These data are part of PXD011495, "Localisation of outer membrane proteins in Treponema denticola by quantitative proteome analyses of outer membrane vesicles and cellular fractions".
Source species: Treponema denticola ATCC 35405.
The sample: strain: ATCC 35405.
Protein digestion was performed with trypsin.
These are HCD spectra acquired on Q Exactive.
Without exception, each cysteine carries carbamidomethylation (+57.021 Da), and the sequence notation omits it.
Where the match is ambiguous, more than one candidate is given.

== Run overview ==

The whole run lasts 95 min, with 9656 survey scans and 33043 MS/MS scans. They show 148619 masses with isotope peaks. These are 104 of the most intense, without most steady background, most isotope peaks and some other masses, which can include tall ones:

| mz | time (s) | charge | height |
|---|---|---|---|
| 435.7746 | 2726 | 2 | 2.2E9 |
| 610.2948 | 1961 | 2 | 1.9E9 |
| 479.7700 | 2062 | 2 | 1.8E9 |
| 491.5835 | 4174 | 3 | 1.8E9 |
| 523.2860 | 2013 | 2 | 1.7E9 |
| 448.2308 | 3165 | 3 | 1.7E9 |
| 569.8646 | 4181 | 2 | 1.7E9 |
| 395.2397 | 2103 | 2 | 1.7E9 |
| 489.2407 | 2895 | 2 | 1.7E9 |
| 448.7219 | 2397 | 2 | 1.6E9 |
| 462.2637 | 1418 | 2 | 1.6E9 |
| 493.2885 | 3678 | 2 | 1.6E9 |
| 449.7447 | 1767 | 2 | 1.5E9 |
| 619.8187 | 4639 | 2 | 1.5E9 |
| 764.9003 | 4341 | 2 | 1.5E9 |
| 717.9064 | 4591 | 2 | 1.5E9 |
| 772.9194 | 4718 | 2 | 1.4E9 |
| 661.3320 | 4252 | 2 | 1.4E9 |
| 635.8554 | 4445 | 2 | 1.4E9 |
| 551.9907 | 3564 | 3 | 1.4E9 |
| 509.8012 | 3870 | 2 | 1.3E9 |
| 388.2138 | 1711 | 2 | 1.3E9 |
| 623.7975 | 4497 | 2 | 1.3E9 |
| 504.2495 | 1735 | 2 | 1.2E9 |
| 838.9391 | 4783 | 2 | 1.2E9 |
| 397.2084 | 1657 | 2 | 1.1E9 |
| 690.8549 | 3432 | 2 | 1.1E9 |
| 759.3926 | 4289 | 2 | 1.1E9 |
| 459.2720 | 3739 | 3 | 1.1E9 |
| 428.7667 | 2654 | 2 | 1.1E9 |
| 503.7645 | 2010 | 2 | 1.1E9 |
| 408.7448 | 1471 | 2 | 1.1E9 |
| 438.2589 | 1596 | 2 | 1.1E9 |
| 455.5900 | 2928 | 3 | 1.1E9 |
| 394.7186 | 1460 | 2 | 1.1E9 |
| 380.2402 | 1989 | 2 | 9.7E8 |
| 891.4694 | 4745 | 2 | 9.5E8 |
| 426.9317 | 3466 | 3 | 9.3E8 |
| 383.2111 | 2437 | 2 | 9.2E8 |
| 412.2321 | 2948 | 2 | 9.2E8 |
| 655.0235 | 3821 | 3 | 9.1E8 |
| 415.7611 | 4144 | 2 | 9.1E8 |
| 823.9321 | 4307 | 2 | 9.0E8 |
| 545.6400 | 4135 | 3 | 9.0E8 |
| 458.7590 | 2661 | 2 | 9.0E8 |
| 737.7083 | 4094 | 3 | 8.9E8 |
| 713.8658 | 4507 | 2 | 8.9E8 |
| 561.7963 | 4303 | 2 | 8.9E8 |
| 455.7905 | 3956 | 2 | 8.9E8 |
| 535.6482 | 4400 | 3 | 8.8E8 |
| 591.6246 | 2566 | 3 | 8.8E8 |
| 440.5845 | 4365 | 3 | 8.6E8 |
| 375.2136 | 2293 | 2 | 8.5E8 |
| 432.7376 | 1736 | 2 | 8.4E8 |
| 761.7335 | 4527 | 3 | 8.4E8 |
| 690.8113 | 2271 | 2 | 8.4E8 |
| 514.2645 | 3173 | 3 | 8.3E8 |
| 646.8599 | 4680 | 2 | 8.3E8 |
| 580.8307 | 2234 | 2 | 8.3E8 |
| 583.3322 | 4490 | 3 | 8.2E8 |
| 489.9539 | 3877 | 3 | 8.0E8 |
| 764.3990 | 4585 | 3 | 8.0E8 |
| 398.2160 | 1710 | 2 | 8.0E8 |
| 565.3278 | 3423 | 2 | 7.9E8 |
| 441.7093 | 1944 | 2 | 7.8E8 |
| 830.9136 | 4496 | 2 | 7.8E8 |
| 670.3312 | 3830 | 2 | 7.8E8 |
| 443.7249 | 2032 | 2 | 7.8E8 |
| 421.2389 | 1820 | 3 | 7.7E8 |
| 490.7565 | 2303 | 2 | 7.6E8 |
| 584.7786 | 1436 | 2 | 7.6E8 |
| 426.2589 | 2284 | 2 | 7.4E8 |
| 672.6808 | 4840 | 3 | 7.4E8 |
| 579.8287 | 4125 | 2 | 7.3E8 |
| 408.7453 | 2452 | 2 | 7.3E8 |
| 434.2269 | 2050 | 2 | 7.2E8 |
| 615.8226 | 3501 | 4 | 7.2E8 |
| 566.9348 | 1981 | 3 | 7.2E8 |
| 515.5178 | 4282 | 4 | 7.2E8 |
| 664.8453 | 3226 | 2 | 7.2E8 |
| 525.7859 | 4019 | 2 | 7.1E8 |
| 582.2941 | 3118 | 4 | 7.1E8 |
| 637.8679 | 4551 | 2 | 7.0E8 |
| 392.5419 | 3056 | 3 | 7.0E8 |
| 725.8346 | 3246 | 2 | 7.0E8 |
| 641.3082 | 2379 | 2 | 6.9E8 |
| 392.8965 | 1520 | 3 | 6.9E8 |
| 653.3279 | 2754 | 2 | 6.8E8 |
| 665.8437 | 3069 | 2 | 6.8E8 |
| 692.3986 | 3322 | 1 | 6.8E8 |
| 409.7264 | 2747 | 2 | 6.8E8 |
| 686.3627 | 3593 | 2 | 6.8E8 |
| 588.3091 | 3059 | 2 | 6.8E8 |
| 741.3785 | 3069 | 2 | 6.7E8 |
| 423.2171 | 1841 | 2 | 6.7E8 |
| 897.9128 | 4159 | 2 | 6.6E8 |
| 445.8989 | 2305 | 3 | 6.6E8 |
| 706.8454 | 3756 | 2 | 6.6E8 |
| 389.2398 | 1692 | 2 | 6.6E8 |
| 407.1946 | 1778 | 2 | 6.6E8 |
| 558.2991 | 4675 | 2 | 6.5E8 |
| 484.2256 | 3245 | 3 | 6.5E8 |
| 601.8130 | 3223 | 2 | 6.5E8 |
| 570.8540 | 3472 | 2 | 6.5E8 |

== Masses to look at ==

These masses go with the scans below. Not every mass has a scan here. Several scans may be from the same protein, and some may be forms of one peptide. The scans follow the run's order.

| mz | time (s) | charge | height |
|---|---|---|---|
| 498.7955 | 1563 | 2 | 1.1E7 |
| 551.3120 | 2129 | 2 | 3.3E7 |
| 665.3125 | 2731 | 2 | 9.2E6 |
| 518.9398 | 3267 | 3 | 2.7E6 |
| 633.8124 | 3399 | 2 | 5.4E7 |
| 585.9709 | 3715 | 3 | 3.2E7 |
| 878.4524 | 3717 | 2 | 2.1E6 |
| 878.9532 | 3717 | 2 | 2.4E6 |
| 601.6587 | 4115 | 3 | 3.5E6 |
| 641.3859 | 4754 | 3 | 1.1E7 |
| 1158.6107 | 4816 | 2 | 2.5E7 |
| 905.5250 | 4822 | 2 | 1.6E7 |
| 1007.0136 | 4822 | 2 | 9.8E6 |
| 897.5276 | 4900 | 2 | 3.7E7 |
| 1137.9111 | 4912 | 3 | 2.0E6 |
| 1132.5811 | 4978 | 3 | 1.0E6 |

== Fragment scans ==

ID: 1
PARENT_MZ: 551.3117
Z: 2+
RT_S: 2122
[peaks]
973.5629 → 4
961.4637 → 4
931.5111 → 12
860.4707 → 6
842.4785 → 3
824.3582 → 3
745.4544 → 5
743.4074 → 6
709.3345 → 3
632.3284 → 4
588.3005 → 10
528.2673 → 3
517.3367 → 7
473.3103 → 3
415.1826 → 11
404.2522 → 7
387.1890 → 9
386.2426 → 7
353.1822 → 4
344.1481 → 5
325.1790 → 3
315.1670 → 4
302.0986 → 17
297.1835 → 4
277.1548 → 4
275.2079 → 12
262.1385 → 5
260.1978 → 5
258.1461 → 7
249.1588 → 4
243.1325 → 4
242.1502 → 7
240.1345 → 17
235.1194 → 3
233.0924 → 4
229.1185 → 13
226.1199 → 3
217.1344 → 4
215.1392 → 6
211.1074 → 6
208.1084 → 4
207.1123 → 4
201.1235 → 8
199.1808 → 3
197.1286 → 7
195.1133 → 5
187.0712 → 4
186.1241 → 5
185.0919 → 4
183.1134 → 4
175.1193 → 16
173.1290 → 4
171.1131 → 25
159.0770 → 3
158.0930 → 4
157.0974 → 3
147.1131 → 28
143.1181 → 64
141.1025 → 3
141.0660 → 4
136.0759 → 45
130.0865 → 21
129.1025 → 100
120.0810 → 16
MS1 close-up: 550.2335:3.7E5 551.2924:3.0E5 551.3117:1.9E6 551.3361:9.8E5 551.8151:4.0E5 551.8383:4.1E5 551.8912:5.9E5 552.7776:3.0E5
Ranked matches:
1. AVADDIIEKK, 99%
Source protein: Pyruvate, phosphate dikinase (ppdK, Q73MK7)
Ions assigned: y1-H2O 129.1025 | y1-NH3 130.0865 | a2 143.1181 | y1 147.1131 | b2 171.1131 | b3 242.1502 | y2 275.2079 | int(ADD) 302.0986 | int(DDI) 344.1481 | y3-H2O 386.2426 | y3 404.2522 | int(ADDI) 415.1826 | y4 517.3367 | y7 860.4707 | y8 931.5111

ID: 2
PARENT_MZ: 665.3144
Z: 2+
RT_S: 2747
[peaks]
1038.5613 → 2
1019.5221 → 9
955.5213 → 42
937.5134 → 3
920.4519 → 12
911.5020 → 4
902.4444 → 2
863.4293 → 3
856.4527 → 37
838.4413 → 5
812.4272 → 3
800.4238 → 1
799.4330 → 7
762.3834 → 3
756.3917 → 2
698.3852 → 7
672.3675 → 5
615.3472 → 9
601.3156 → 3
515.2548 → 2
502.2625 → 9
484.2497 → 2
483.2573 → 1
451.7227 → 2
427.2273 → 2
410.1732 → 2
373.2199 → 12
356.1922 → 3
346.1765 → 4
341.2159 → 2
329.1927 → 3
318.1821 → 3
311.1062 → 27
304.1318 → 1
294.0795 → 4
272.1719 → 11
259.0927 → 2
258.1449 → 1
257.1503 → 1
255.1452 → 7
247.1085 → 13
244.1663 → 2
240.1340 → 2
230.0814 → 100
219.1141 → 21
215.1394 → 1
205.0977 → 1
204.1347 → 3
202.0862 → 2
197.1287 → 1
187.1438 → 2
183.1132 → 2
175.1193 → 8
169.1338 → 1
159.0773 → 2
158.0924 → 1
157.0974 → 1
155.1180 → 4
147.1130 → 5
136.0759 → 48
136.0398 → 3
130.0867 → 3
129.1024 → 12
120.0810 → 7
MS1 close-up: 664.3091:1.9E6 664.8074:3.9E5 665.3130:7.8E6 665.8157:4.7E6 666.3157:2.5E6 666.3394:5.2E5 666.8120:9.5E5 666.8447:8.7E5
Ranked matches:
1. YM(+15.99)VGTM(+15.99)IETPR, 99%
Source protein: Pyruvate, phosphate dikinase (ppdK, Q73MK7)
Ions assigned: imm. Y 136.0759 | y1-NH3 158.0924 | y1 175.1193 | int(VGT-H2O) 240.1340 | b2-CH4SO 247.1085 | y2-NH3 255.1452 | int(VGT) 258.1449 | y2 272.1719 | int(M(+15.99)VG) 304.1318 | b2 311.1062 | b3-CH4SO 346.1765 | y3-NH3 356.1922 | y3 373.2199 | b3 410.1732 | y8-H2O++ 451.7227 | y4-H2O 484.2497 | y4 502.2625 | y5 615.3472 | y6-CH4SO 698.3852 | y6 762.3834 | y7-CH4SO 799.4330 | y8-CH4SO 856.4527 | y7 863.4293 | y8-H2O 902.4444 | y8 920.4519 | y9-CH4SO 955.5213 | y9 1019.5221

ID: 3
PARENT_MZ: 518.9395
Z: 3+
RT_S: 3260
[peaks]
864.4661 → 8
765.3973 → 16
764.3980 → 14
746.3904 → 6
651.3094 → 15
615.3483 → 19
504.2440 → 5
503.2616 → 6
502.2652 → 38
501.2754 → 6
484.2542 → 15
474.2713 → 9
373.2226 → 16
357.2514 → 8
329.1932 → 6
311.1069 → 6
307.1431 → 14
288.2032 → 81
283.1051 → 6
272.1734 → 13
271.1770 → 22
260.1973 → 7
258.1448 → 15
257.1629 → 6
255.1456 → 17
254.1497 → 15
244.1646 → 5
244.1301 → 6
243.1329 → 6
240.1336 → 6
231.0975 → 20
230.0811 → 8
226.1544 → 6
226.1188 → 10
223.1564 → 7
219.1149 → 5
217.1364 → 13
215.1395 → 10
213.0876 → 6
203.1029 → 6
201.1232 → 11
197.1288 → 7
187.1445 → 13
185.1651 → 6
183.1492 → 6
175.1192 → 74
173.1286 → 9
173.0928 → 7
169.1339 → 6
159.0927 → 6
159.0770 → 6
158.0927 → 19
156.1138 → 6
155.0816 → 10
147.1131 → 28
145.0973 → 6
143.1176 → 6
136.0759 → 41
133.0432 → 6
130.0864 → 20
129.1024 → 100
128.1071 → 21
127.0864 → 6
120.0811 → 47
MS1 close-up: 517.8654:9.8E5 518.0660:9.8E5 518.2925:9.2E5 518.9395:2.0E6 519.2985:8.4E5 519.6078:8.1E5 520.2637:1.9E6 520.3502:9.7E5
Relative to scan 2, this peptide measures about 225.18 Da heavier. The peaks in common include that scan's y1, y2, y3, y4 and y5.
Ranked matches:
1. LKYM(+15.99)VGTMIETPR, 90%
2. LKYMVGTM(+15.99)IETPR, 5%
Localization is not certain.
Source protein: Pyruvate, phosphate dikinase (ppdK, Q73MK7)
Ions assigned for the first candidate: imm. Y 136.0759 | y1-NH3 158.0927 | y1 175.1192 | int(VGT-H2O) 240.1336 | y2-NH3 255.1456 | int(VGT) 258.1448 | y2 272.1734 | y3 373.2226 | y4-H2O 484.2542 | y4 502.2652 | y5 615.3483 | y6 746.3904

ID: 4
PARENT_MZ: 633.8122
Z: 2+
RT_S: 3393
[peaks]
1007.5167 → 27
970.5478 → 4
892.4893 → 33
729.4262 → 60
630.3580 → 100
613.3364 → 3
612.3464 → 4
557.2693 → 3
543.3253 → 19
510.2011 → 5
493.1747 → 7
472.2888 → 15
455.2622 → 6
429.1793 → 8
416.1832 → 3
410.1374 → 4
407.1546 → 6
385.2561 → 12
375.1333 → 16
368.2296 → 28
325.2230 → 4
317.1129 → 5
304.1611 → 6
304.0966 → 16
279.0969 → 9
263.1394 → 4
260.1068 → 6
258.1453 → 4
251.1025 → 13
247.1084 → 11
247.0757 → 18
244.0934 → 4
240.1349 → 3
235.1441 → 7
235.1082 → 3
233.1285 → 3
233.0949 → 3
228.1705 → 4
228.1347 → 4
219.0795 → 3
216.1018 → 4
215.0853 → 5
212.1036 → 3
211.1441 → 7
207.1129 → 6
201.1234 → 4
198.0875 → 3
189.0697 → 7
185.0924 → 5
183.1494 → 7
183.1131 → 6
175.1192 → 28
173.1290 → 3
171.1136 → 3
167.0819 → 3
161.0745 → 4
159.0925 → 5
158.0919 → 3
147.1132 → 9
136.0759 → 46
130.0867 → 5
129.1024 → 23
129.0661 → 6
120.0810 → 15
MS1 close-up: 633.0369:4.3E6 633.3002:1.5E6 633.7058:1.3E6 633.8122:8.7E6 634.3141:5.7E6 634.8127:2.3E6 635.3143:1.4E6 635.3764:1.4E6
Ranked matches:
1. AGMDYVSASPLR, 99%
Source protein: Pyruvate, phosphate dikinase (ppdK, Q73MK7)
Ions assigned: b2 129.0661 | imm. Y 136.0759 | y1-NH3 158.0919 | int(GM-CO) 161.0745 | int(SP-H2O) 167.0819 | y1 175.1192 | int(PL-CO) 183.1494 | int(SP) 185.0924 | int(GM) 189.0697 | int(PL) 211.1441 | int(MD-CO) 219.0795 | int(YV-CO) 235.1441 | int(VSA-H2O) 240.1349 | int(MD) 247.0757 | int(DY-CO) 251.1025 | int(VSA) 258.1453 | b3 260.1068 | int(YV) 263.1394 | int(DY) 279.0969 | int(GMD) 304.0966 | y3-NH3 368.2296 | b4 375.1333 | y3 385.2561 | int(MDY) 410.1374 | y4-NH3 455.2622 | y4 472.2888 | y5 543.3253 | y6-H2O 612.3464 | y6-NH3 613.3364 | y6 630.3580 | y7 729.4262 | y8 892.4893 | y9 1007.5167

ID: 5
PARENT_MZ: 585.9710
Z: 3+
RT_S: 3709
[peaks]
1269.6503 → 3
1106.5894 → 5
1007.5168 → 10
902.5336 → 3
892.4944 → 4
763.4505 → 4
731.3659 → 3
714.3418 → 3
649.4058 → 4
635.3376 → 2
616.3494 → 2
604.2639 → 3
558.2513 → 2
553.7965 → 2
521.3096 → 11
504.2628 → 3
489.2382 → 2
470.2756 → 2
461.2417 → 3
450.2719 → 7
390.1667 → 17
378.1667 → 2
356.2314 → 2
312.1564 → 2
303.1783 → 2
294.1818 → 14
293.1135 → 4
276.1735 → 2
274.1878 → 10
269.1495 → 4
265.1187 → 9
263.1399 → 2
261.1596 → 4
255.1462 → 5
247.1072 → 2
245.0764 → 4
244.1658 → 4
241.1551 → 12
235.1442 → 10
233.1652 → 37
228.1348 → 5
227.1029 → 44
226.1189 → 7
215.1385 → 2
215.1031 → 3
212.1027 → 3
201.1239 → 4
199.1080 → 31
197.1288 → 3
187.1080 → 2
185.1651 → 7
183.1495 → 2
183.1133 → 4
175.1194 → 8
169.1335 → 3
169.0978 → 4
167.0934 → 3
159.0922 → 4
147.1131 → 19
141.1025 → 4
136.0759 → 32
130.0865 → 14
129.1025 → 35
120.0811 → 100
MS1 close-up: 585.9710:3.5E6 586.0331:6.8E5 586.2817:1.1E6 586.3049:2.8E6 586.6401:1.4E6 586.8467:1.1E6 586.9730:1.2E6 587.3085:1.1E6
Ranked matches:
1. FLPEYVDENKAGVFK, 99%
Source protein: Pyruvate, phosphate dikinase (ppdK, Q73MK7)
Ions assigned: imm. F 120.0811 | y1-H2O 129.1025 | y1-NH3 130.0865 | imm. Y 136.0759 | y1 147.1131 | int(VD-CO) 187.1080 | y3++ 197.1288 | int(PE-CO) 199.1080 | int(VD) 215.1031 | int(PE) 227.1029 | int(AGV) 228.1348 | a2 233.1652 | int(YV-CO) 235.1442 | int(DE) 245.0764 | b2 261.1596 | int(YV) 263.1399 | int(EY-CO) 265.1187 | y2-H2O 276.1735 | int(EY) 293.1135 | y2 294.1818 | int(KAGV) 356.2314 | int(YVD) 378.1667 | int(PEY) 390.1667 | y4 450.2719 | int(PEYV) 489.2382 | y9++ 504.2628 | y5 521.3096 | y10++ 553.7965 | int(PEYVD) 604.2639 | y6 649.4058 | y7 763.4505 | y8 892.4944 | y9 1007.5168 | y10 1106.5894 | y11 1269.6503

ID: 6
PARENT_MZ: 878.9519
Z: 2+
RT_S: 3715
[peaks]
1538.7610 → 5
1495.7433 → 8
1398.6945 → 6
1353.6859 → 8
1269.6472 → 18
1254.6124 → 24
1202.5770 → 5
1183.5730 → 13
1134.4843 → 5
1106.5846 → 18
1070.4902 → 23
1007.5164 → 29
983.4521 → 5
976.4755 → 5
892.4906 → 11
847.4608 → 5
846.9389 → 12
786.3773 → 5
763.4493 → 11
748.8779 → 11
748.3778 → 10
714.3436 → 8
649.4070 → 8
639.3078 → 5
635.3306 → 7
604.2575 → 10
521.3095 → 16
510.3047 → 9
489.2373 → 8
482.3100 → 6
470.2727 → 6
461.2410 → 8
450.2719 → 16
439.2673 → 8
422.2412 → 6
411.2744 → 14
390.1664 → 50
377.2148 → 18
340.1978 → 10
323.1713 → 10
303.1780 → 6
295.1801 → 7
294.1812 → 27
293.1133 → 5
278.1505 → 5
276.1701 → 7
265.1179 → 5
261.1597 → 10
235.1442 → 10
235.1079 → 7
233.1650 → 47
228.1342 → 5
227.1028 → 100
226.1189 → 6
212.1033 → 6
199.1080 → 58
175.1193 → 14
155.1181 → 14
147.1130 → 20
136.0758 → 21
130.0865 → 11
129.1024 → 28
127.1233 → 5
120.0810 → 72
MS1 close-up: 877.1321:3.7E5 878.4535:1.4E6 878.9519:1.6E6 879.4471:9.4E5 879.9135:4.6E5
Ranked matches:
1. FLPEYVDENKAGVFK with an M+1 precursor, 99%
Source protein: Pyruvate, phosphate dikinase (ppdK, Q73MK7)
Ions assigned: imm. F 120.0810 | y1-H2O 129.1024 | y1-NH3 130.0865 | imm. Y 136.0758 | y1 147.1130 | int(AGV) 228.1342 | a2 233.1650 | b2 261.1597 | y2-H2O 276.1701 | y2 294.1812 | int(PEY) 390.1664 | y4 450.2719 | int(PEYV) 489.2373 | y5 521.3095 | y11++ 635.3306 | y6 649.4070 | y13++ 748.3778 | y13++ isotope 748.8779 | y7 763.4493 | y8 892.4906 | y9 1007.5164 | y10 1106.5846 | y11 1269.6472 | y12 1398.6945 | y13 1495.7433

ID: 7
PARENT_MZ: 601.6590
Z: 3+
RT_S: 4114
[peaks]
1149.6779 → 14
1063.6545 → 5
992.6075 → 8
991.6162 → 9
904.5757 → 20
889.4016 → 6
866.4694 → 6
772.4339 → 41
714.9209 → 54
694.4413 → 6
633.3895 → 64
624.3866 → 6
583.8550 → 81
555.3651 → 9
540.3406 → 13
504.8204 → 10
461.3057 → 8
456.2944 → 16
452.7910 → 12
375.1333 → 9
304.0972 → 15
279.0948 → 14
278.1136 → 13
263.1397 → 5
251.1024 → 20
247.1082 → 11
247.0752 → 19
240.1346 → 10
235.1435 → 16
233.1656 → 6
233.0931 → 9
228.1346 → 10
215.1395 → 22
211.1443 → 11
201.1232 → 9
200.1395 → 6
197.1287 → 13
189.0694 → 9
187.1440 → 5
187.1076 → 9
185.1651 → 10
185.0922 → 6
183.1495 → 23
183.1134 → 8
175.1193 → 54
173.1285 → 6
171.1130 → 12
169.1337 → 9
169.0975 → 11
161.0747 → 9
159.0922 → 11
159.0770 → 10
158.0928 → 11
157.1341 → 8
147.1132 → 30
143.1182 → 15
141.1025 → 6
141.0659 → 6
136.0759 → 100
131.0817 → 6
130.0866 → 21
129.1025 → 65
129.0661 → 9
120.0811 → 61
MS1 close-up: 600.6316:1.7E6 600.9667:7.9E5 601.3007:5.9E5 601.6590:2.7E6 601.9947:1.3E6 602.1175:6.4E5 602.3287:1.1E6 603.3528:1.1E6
Against scan 4, this peptide measures about 536.35 Da heavier. Recurring here: scan 4's b2, b4 and y1.
Ranked matches:
1. AGMDYVSASPLRVPIAR, 99%
Source protein: Pyruvate, phosphate dikinase (ppdK, Q73MK7)
Ions assigned: b2 129.0661 | int(SA-CO) 131.0817 | imm. Y 136.0759 | int(SA-H2O) 141.0659 | y1-NH3 158.0928 | int(SA) 159.0770 | int(GM-CO) 161.0747 | int(VS-H2O) 169.0975 | int(VP-CO) 169.1337 | y1 175.1193 | int(PL-CO) 183.1495 | int(SP) 185.0922 | int(VS) 187.1076 | int(GM) 189.0694 | int(VP) 197.1287 | int(PL) 211.1443 | int(YV-CO) 235.1435 | int(MD) 247.0752 | int(YV) 263.1397 | int(GMD) 304.0972 | b4 375.1333 | y8-NH3++ 452.7910 | y4 456.2944 | y8++ 461.3057 | y9++ 504.8204 | y10++ 540.3406 | y5 555.3651 | y11++ 583.8550 | y12-H2O++ 624.3866 | y12++ 633.3895 | y6-NH3 694.4413 | y13++ 714.9209 | y14++ 772.4339 | y16++ 866.4694 | y8-NH3 904.5757 | y9-NH3 991.6162 | y11-NH3 1149.6779

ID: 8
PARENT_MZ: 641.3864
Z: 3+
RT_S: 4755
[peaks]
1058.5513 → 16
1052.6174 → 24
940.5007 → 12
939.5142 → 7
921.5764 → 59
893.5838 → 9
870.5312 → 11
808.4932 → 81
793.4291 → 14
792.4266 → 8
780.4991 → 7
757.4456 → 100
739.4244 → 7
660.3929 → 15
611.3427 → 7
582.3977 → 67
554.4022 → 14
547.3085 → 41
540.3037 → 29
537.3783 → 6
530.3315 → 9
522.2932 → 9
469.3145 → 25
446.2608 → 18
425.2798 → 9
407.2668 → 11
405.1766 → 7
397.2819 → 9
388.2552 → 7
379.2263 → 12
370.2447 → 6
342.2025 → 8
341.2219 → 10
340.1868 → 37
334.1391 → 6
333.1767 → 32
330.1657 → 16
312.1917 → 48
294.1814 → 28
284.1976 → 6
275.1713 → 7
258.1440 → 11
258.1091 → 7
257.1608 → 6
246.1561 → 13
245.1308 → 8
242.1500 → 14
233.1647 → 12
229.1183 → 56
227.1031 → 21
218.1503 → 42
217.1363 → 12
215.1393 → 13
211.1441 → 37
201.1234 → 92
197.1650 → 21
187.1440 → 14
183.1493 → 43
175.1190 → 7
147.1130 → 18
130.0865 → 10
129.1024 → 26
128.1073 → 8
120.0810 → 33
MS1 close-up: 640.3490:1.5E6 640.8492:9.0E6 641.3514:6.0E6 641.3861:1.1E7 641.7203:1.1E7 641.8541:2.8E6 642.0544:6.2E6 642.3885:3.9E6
Ranked matches:
1. KGIAVLPEIMIPLTIDAK, 99%
Source protein: Pyruvate, phosphate dikinase (ppdK, Q73MK7)
Ions assigned: y1-H2O 129.1024 | y1-NH3 130.0865 | y1 147.1130 | int(LP-CO) 183.1493 | int(LT-CO) 187.1440 | y2-NH3 201.1234 | int(LP) 211.1441 | int(LT) 215.1393 | int(IM-CO) 217.1363 | y2 218.1503 | int(PE) 227.1031 | int(ID) 229.1183 | int(GIA) 242.1500 | int(IM) 245.1308 | int(IAV) 284.1976 | int(PLT-H2O) 294.1814 | int(PLT) 312.1917 | int(TID) 330.1657 | y3 333.1767 | int(LPE) 340.1868 | b4 370.2447 | y7++ 379.2263 | int(IAVL) 397.2819 | y4 446.2608 | b5 469.3145 | int(PLTID) 540.3037 | y5 547.3085 | a6 554.4022 | b6 582.3977 | int(PLTIDA) 611.3427 | y6 660.3929 | y7 757.4456 | a8 780.4991 | b8 808.4932 | y8 870.5312 | a9 893.5838 | b9 921.5764 | b10 1052.6174

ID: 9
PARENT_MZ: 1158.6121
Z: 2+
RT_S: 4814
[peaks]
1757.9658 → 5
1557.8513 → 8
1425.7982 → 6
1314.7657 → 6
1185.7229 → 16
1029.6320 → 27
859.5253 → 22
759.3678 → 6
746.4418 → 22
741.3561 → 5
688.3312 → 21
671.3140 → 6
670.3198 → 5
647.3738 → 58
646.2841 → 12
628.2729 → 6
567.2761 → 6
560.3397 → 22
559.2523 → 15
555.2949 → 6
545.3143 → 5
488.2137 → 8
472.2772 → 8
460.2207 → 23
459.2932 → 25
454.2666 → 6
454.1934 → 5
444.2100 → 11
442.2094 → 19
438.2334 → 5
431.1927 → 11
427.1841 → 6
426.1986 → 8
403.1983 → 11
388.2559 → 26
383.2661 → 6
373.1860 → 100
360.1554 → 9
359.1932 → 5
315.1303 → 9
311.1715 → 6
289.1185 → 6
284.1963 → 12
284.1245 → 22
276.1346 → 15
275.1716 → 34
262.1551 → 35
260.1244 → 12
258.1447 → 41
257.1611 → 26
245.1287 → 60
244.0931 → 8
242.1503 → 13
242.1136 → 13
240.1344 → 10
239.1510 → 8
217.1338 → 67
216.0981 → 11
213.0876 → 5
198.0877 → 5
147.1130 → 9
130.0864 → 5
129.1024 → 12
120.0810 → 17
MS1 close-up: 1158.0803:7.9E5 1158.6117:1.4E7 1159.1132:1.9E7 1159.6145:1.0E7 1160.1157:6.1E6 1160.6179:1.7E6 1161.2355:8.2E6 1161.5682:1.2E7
Ranked matches:
1. ADPFQSLDQEGVGILVSTAIQK, 99%
Source protein: Pyruvate, phosphate dikinase (ppdK, Q73MK7)
Ions assigned: imm. F 120.0810 | y1-H2O 129.1024 | y1-NH3 130.0864 | y1 147.1130 | int(QS-H2O) 198.0877 | int(DP) 213.0876 | int(QS) 216.0981 | int(PF-CO) 217.1338 | int(STA-H2O) 242.1136 | int(IQ) 242.1503 | int(DQ) 244.0931 | int(PF) 245.1287 | y2-H2O 257.1611 | y2-NH3 258.1447 | int(STA) 260.1244 | y2 275.1716 | int(FQ) 276.1346 | b3 284.1245 | int(GIL) 284.1963 | int(QEG) 315.1303 | int(VSTA) 359.1932 | int(DPF) 360.1554 | int(PFQ) 373.1860 | int(VGIL) 383.2661 | y3 388.2559 | a4 403.1983 | b4 431.1927 | int(QSLD) 444.2100 | y4 459.2932 | int(PFQS) 460.2207 | int(DPFQ) 488.2137 | b5 559.2523 | y5 560.3397 | b6-H2O 628.2729 | b6 646.2841 | y6 647.3738 | int(PFQSLD) 688.3312 | b7-H2O 741.3561 | y7 746.4418 | b7 759.3678 | y8 859.5253 | y10 1029.6320 | y12 1185.7229 | y13 1314.7657 | y14-NH3 1425.7982 | y15 1557.8513 | y17 1757.9658

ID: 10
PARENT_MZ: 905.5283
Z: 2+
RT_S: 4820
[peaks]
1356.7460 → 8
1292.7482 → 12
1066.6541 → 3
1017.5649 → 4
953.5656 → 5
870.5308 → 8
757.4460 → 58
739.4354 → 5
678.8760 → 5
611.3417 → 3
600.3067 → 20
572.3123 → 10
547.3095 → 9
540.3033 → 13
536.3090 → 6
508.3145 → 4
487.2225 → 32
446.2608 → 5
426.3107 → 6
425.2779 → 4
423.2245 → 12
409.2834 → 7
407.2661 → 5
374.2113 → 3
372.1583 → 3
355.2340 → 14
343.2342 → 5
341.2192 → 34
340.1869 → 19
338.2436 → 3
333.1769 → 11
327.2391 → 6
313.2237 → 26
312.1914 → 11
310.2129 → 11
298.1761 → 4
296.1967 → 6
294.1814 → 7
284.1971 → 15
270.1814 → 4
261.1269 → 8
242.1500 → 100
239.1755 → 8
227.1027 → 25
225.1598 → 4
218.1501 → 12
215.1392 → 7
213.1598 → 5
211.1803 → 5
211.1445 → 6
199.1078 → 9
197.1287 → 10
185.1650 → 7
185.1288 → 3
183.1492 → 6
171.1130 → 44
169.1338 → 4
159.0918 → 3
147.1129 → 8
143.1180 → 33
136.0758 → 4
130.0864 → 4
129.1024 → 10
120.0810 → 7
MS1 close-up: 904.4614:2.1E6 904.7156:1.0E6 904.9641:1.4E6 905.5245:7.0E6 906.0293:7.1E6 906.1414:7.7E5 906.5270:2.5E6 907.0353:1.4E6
Compared with scan 8, the neutral mass is about 112.10 Da lighter. Recurring here: scan 8's y1, y2, y3, y4, y5, y7 and y8.
Ranked matches:
1. GIAVLPEIM(+15.99)IPLTIDAK, 99%
Source protein: Pyruvate, phosphate dikinase (ppdK, Q73MK7)
Ions assigned: y1-H2O 129.1024 | y1-NH3 130.0864 | a2 143.1180 | y1 147.1129 | b2 171.1130 | int(LP-CO) 183.1492 | int(IA) 185.1288 | int(VL-CO) 185.1650 | int(LT-H2O) 197.1287 | int(PE-CO) 199.1078 | int(LP) 211.1445 | int(VL) 213.1598 | int(LT) 215.1392 | y2 218.1501 | int(PE) 227.1027 | b3 242.1500 | int(IM(+15.99)) 261.1269 | int(IAV) 284.1971 | int(PLT-H2O) 294.1814 | int(VLP) 310.2129 | int(PLT) 312.1914 | a4 313.2237 | y3 333.1769 | int(LPE) 340.1869 | b4 341.2192 | int(IM(+15.99)I) 374.2113 | int(IPLT) 425.2779 | y4 446.2608 | int(PEIM(+15.99)) 487.2225 | int(PLTID) 540.3033 | y5 547.3095 | int(PEIM(+15.99)I) 600.3067 | int(PLTIDA) 611.3417 | y12++ 678.8760 | y7-H2O 739.4354 | y7 757.4460 | y8 870.5308 | y9-CH4SO 953.5656 | y9 1017.5649 | y10-CH4SO 1066.6541 | y12-CH4SO 1292.7482 | y12 1356.7460

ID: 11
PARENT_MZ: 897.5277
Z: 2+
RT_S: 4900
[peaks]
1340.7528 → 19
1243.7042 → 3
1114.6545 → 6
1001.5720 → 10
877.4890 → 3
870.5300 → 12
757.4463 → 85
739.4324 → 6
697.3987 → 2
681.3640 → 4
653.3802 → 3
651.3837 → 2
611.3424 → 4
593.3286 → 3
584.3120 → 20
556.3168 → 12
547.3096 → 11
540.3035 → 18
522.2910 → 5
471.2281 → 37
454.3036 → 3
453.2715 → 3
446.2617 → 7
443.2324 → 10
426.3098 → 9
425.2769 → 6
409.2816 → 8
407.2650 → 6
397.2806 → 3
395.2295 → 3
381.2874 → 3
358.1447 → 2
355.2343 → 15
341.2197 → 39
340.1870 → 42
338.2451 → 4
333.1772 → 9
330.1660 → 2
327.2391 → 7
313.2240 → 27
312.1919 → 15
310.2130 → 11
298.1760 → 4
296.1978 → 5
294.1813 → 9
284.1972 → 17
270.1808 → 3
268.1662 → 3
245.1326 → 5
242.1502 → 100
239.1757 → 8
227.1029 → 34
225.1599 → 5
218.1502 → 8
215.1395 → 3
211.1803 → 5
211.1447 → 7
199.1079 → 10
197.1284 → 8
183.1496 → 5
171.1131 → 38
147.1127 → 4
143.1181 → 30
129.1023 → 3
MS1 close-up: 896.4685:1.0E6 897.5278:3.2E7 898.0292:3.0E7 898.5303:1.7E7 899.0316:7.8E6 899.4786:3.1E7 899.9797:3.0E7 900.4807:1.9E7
Compared with scan 10, this peptide measures about 16.00 Da lighter. Recurring here: that scan's b4, y1, y2, y3, y4, y5, y7 and y8. Moved by the same mass: that scan's y9 to 1001.5720, y12 to 1340.7528.
Ranked matches:
1. GIAVLPEIMIPLTIDAK, 99%
Source protein: Pyruvate, phosphate dikinase (ppdK, Q73MK7)
Ions assigned: y1-H2O 129.1023 | a2 143.1181 | y1 147.1127 | b2 171.1131 | int(LP-CO) 183.1496 | int(LT-H2O) 197.1284 | int(PE-CO) 199.1079 | int(LP) 211.1447 | int(LT) 215.1395 | y2 218.1502 | int(PE) 227.1029 | b3 242.1502 | int(IM) 245.1326 | int(IAV) 284.1972 | int(PLT-H2O) 294.1813 | int(VLP) 310.2130 | int(PLT) 312.1919 | a4 313.2240 | int(TID) 330.1660 | y3 333.1772 | int(LPE) 340.1870 | b4 341.2197 | int(IAVL) 397.2806 | int(IPLT) 425.2769 | a5 426.3098 | y4 446.2617 | int(LPEI) 453.2715 | b5 454.3036 | int(PEIM) 471.2281 | int(PLTID) 540.3035 | y5 547.3096 | int(PEIMI) 584.3120 | int(PLTIDA) 611.3424 | int(PEIMIP) 681.3640 | y7-H2O 739.4324 | y7 757.4463 | y8 870.5300 | y9 1001.5720 | y10 1114.6545 | y11 1243.7042 | y12 1340.7528

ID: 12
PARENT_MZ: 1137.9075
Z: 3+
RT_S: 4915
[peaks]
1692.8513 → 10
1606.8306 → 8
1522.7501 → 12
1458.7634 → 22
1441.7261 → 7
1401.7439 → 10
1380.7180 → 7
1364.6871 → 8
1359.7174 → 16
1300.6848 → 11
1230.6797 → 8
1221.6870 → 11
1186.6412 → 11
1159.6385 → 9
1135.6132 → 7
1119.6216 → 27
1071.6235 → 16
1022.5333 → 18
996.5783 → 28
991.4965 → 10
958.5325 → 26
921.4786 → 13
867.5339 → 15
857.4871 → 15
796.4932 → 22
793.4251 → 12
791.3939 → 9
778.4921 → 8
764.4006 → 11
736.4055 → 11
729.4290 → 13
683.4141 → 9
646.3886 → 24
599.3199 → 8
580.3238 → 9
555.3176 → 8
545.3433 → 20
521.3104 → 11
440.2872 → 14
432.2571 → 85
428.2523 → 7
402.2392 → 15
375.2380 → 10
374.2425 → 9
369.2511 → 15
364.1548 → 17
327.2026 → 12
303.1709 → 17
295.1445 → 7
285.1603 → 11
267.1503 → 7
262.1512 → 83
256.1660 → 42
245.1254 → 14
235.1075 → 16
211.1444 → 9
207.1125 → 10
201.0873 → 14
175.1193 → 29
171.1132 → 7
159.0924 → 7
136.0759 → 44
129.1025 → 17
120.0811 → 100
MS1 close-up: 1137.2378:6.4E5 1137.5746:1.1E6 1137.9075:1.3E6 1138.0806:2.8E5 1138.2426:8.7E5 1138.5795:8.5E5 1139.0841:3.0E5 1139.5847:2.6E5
Ranked matches:
1. AALLADKIAEYAEFFSFGTNDLTQM(+15.99)TIGISR with an M+2 precursor, 99%
Source protein: Pyruvate, phosphate dikinase (ppdK, Q73MK7)
Ions assigned: imm. F 120.0811 | imm. Y 136.0759 | int(IG) 171.1132 | y1 175.1193 | int(AE) 201.0873 | int(YA-CO) 207.1125 | int(YA) 235.1075 | y2-NH3 245.1254 | b3 256.1660 | y2 262.1512 | int(FF-CO) 267.1503 | int(FF) 295.1445 | b4 369.2511 | y3 375.2380 | int(LADK) 428.2523 | y4 432.2571 | b5 440.2872 | y5 545.3433 | b6 555.3176 | b11++ 580.3238 | y6 646.3886 | b7 683.4141 | y7-CH4SO 729.4290 | b8-H2O 778.4921 | y7 793.4251 | b8 796.4932 | y8-CH4SO 857.4871 | b9 867.5339 | y8 921.4786 | y9-CH4SO 958.5325 | b10 996.5783 | y9 1022.5333 | y10-CH4SO 1071.6235 | y10 1135.6132 | b11 1159.6385 | y11-CH4SO 1186.6412 | b12 1230.6797 | y12-CH4SO 1300.6848 | b13 1359.7174 | y12 1364.6871 | y13-CH4SO 1401.7439 | y14-CH4SO 1458.7634 | y14 1522.7501 | y16-CH4SO 1692.8513

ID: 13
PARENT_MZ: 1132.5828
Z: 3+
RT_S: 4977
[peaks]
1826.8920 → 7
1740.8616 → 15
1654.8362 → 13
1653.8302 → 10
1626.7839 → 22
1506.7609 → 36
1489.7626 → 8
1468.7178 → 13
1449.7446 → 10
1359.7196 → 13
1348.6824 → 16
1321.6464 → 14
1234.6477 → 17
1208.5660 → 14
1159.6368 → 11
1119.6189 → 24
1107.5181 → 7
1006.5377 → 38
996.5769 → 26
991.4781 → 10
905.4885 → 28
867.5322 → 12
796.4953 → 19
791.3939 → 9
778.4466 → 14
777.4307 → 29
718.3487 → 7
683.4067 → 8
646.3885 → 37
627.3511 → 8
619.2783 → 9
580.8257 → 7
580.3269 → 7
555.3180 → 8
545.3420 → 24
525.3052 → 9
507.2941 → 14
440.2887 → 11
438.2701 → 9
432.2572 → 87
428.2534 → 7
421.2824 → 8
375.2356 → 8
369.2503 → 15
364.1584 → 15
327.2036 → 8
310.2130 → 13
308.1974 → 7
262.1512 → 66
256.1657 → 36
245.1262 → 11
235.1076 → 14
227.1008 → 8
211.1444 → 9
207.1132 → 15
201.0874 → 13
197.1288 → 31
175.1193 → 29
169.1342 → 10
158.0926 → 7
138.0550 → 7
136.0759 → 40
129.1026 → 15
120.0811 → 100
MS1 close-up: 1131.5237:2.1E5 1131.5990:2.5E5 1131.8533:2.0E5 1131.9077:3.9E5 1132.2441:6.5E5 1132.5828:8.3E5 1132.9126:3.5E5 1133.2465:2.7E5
Ranked matches:
1. AALLADKIAEYAEFFSFGTNDLTQMTIGISR with an M+2 precursor, 90%
Source protein: Pyruvate, phosphate dikinase (ppdK, Q73MK7)
Ions assigned: imm. F 120.0811 | imm. Y 136.0759 | y1-NH3 158.0926 | y1 175.1193 | int(AE) 201.0874 | int(YA-CO) 207.1132 | int(YA) 235.1076 | y2-NH3 245.1262 | b3 256.1657 | y2 262.1512 | b4 369.2503 | y3 375.2356 | int(LADK) 428.2534 | y4 432.2572 | b5 440.2887 | y5 545.3420 | b6 555.3180 | b11++ 580.3269 | b11++ isotope 580.8257 | y6 646.3885 | b7 683.4067 | y7 777.4307 | b8 796.4953 | b9 867.5322 | y8 905.4885 | b10 996.5769 | y9 1006.5377 | y10 1119.6189 | b11 1159.6368 | y11 1234.6477 | y12 1348.6824 | b13 1359.7196 | y13 1449.7446 | y26-H2O++ 1468.7178 | b14-NH3 1489.7626

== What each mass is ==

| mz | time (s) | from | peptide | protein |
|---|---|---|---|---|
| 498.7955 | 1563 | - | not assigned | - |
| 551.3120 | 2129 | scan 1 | AVADDIIEKK | ppdK |
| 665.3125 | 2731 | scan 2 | YM(+15.99)VGTM(+15.99)IETPR | ppdK |
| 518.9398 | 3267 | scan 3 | LKYM(+15.99)VGTMIETPR (site uncertain) | ppdK |
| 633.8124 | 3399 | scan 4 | AGMDYVSASPLR | ppdK |
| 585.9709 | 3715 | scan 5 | FLPEYVDENKAGVFK | ppdK |
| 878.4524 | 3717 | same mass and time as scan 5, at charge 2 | FLPEYVDENKAGVFK | ppdK |
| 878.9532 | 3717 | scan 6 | FLPEYVDENKAGVFK with an M+1 precursor | ppdK |
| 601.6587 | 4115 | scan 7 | AGMDYVSASPLRVPIAR | ppdK |
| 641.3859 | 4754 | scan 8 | KGIAVLPEIMIPLTIDAK | ppdK |
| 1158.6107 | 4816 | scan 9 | ADPFQSLDQEGVGILVSTAIQK | ppdK |
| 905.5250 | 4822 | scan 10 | GIAVLPEIM(+15.99)IPLTIDAK | ppdK |
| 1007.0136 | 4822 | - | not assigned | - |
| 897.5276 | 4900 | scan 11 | GIAVLPEIMIPLTIDAK | ppdK |
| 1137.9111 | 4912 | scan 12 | AALLADKIAEYAEFFSFGTNDLTQM(+15.99)TIGISR with an M+2 precursor | ppdK |
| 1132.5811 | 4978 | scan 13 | AALLADKIAEYAEFFSFGTNDLTQMTIGISR with an M+2 precursor | ppdK |

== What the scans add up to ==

- Scans 1, 2, 3, 4, 5, 6, 7, 8, 9, 10, 11, 12 and 13: 10 peptides of Pyruvate, phosphate dikinase (ppdK, Q73MK7). These scans cover residues 712-729, 740-749, 755-798, 804-840 and 869-885 of its 933 residues.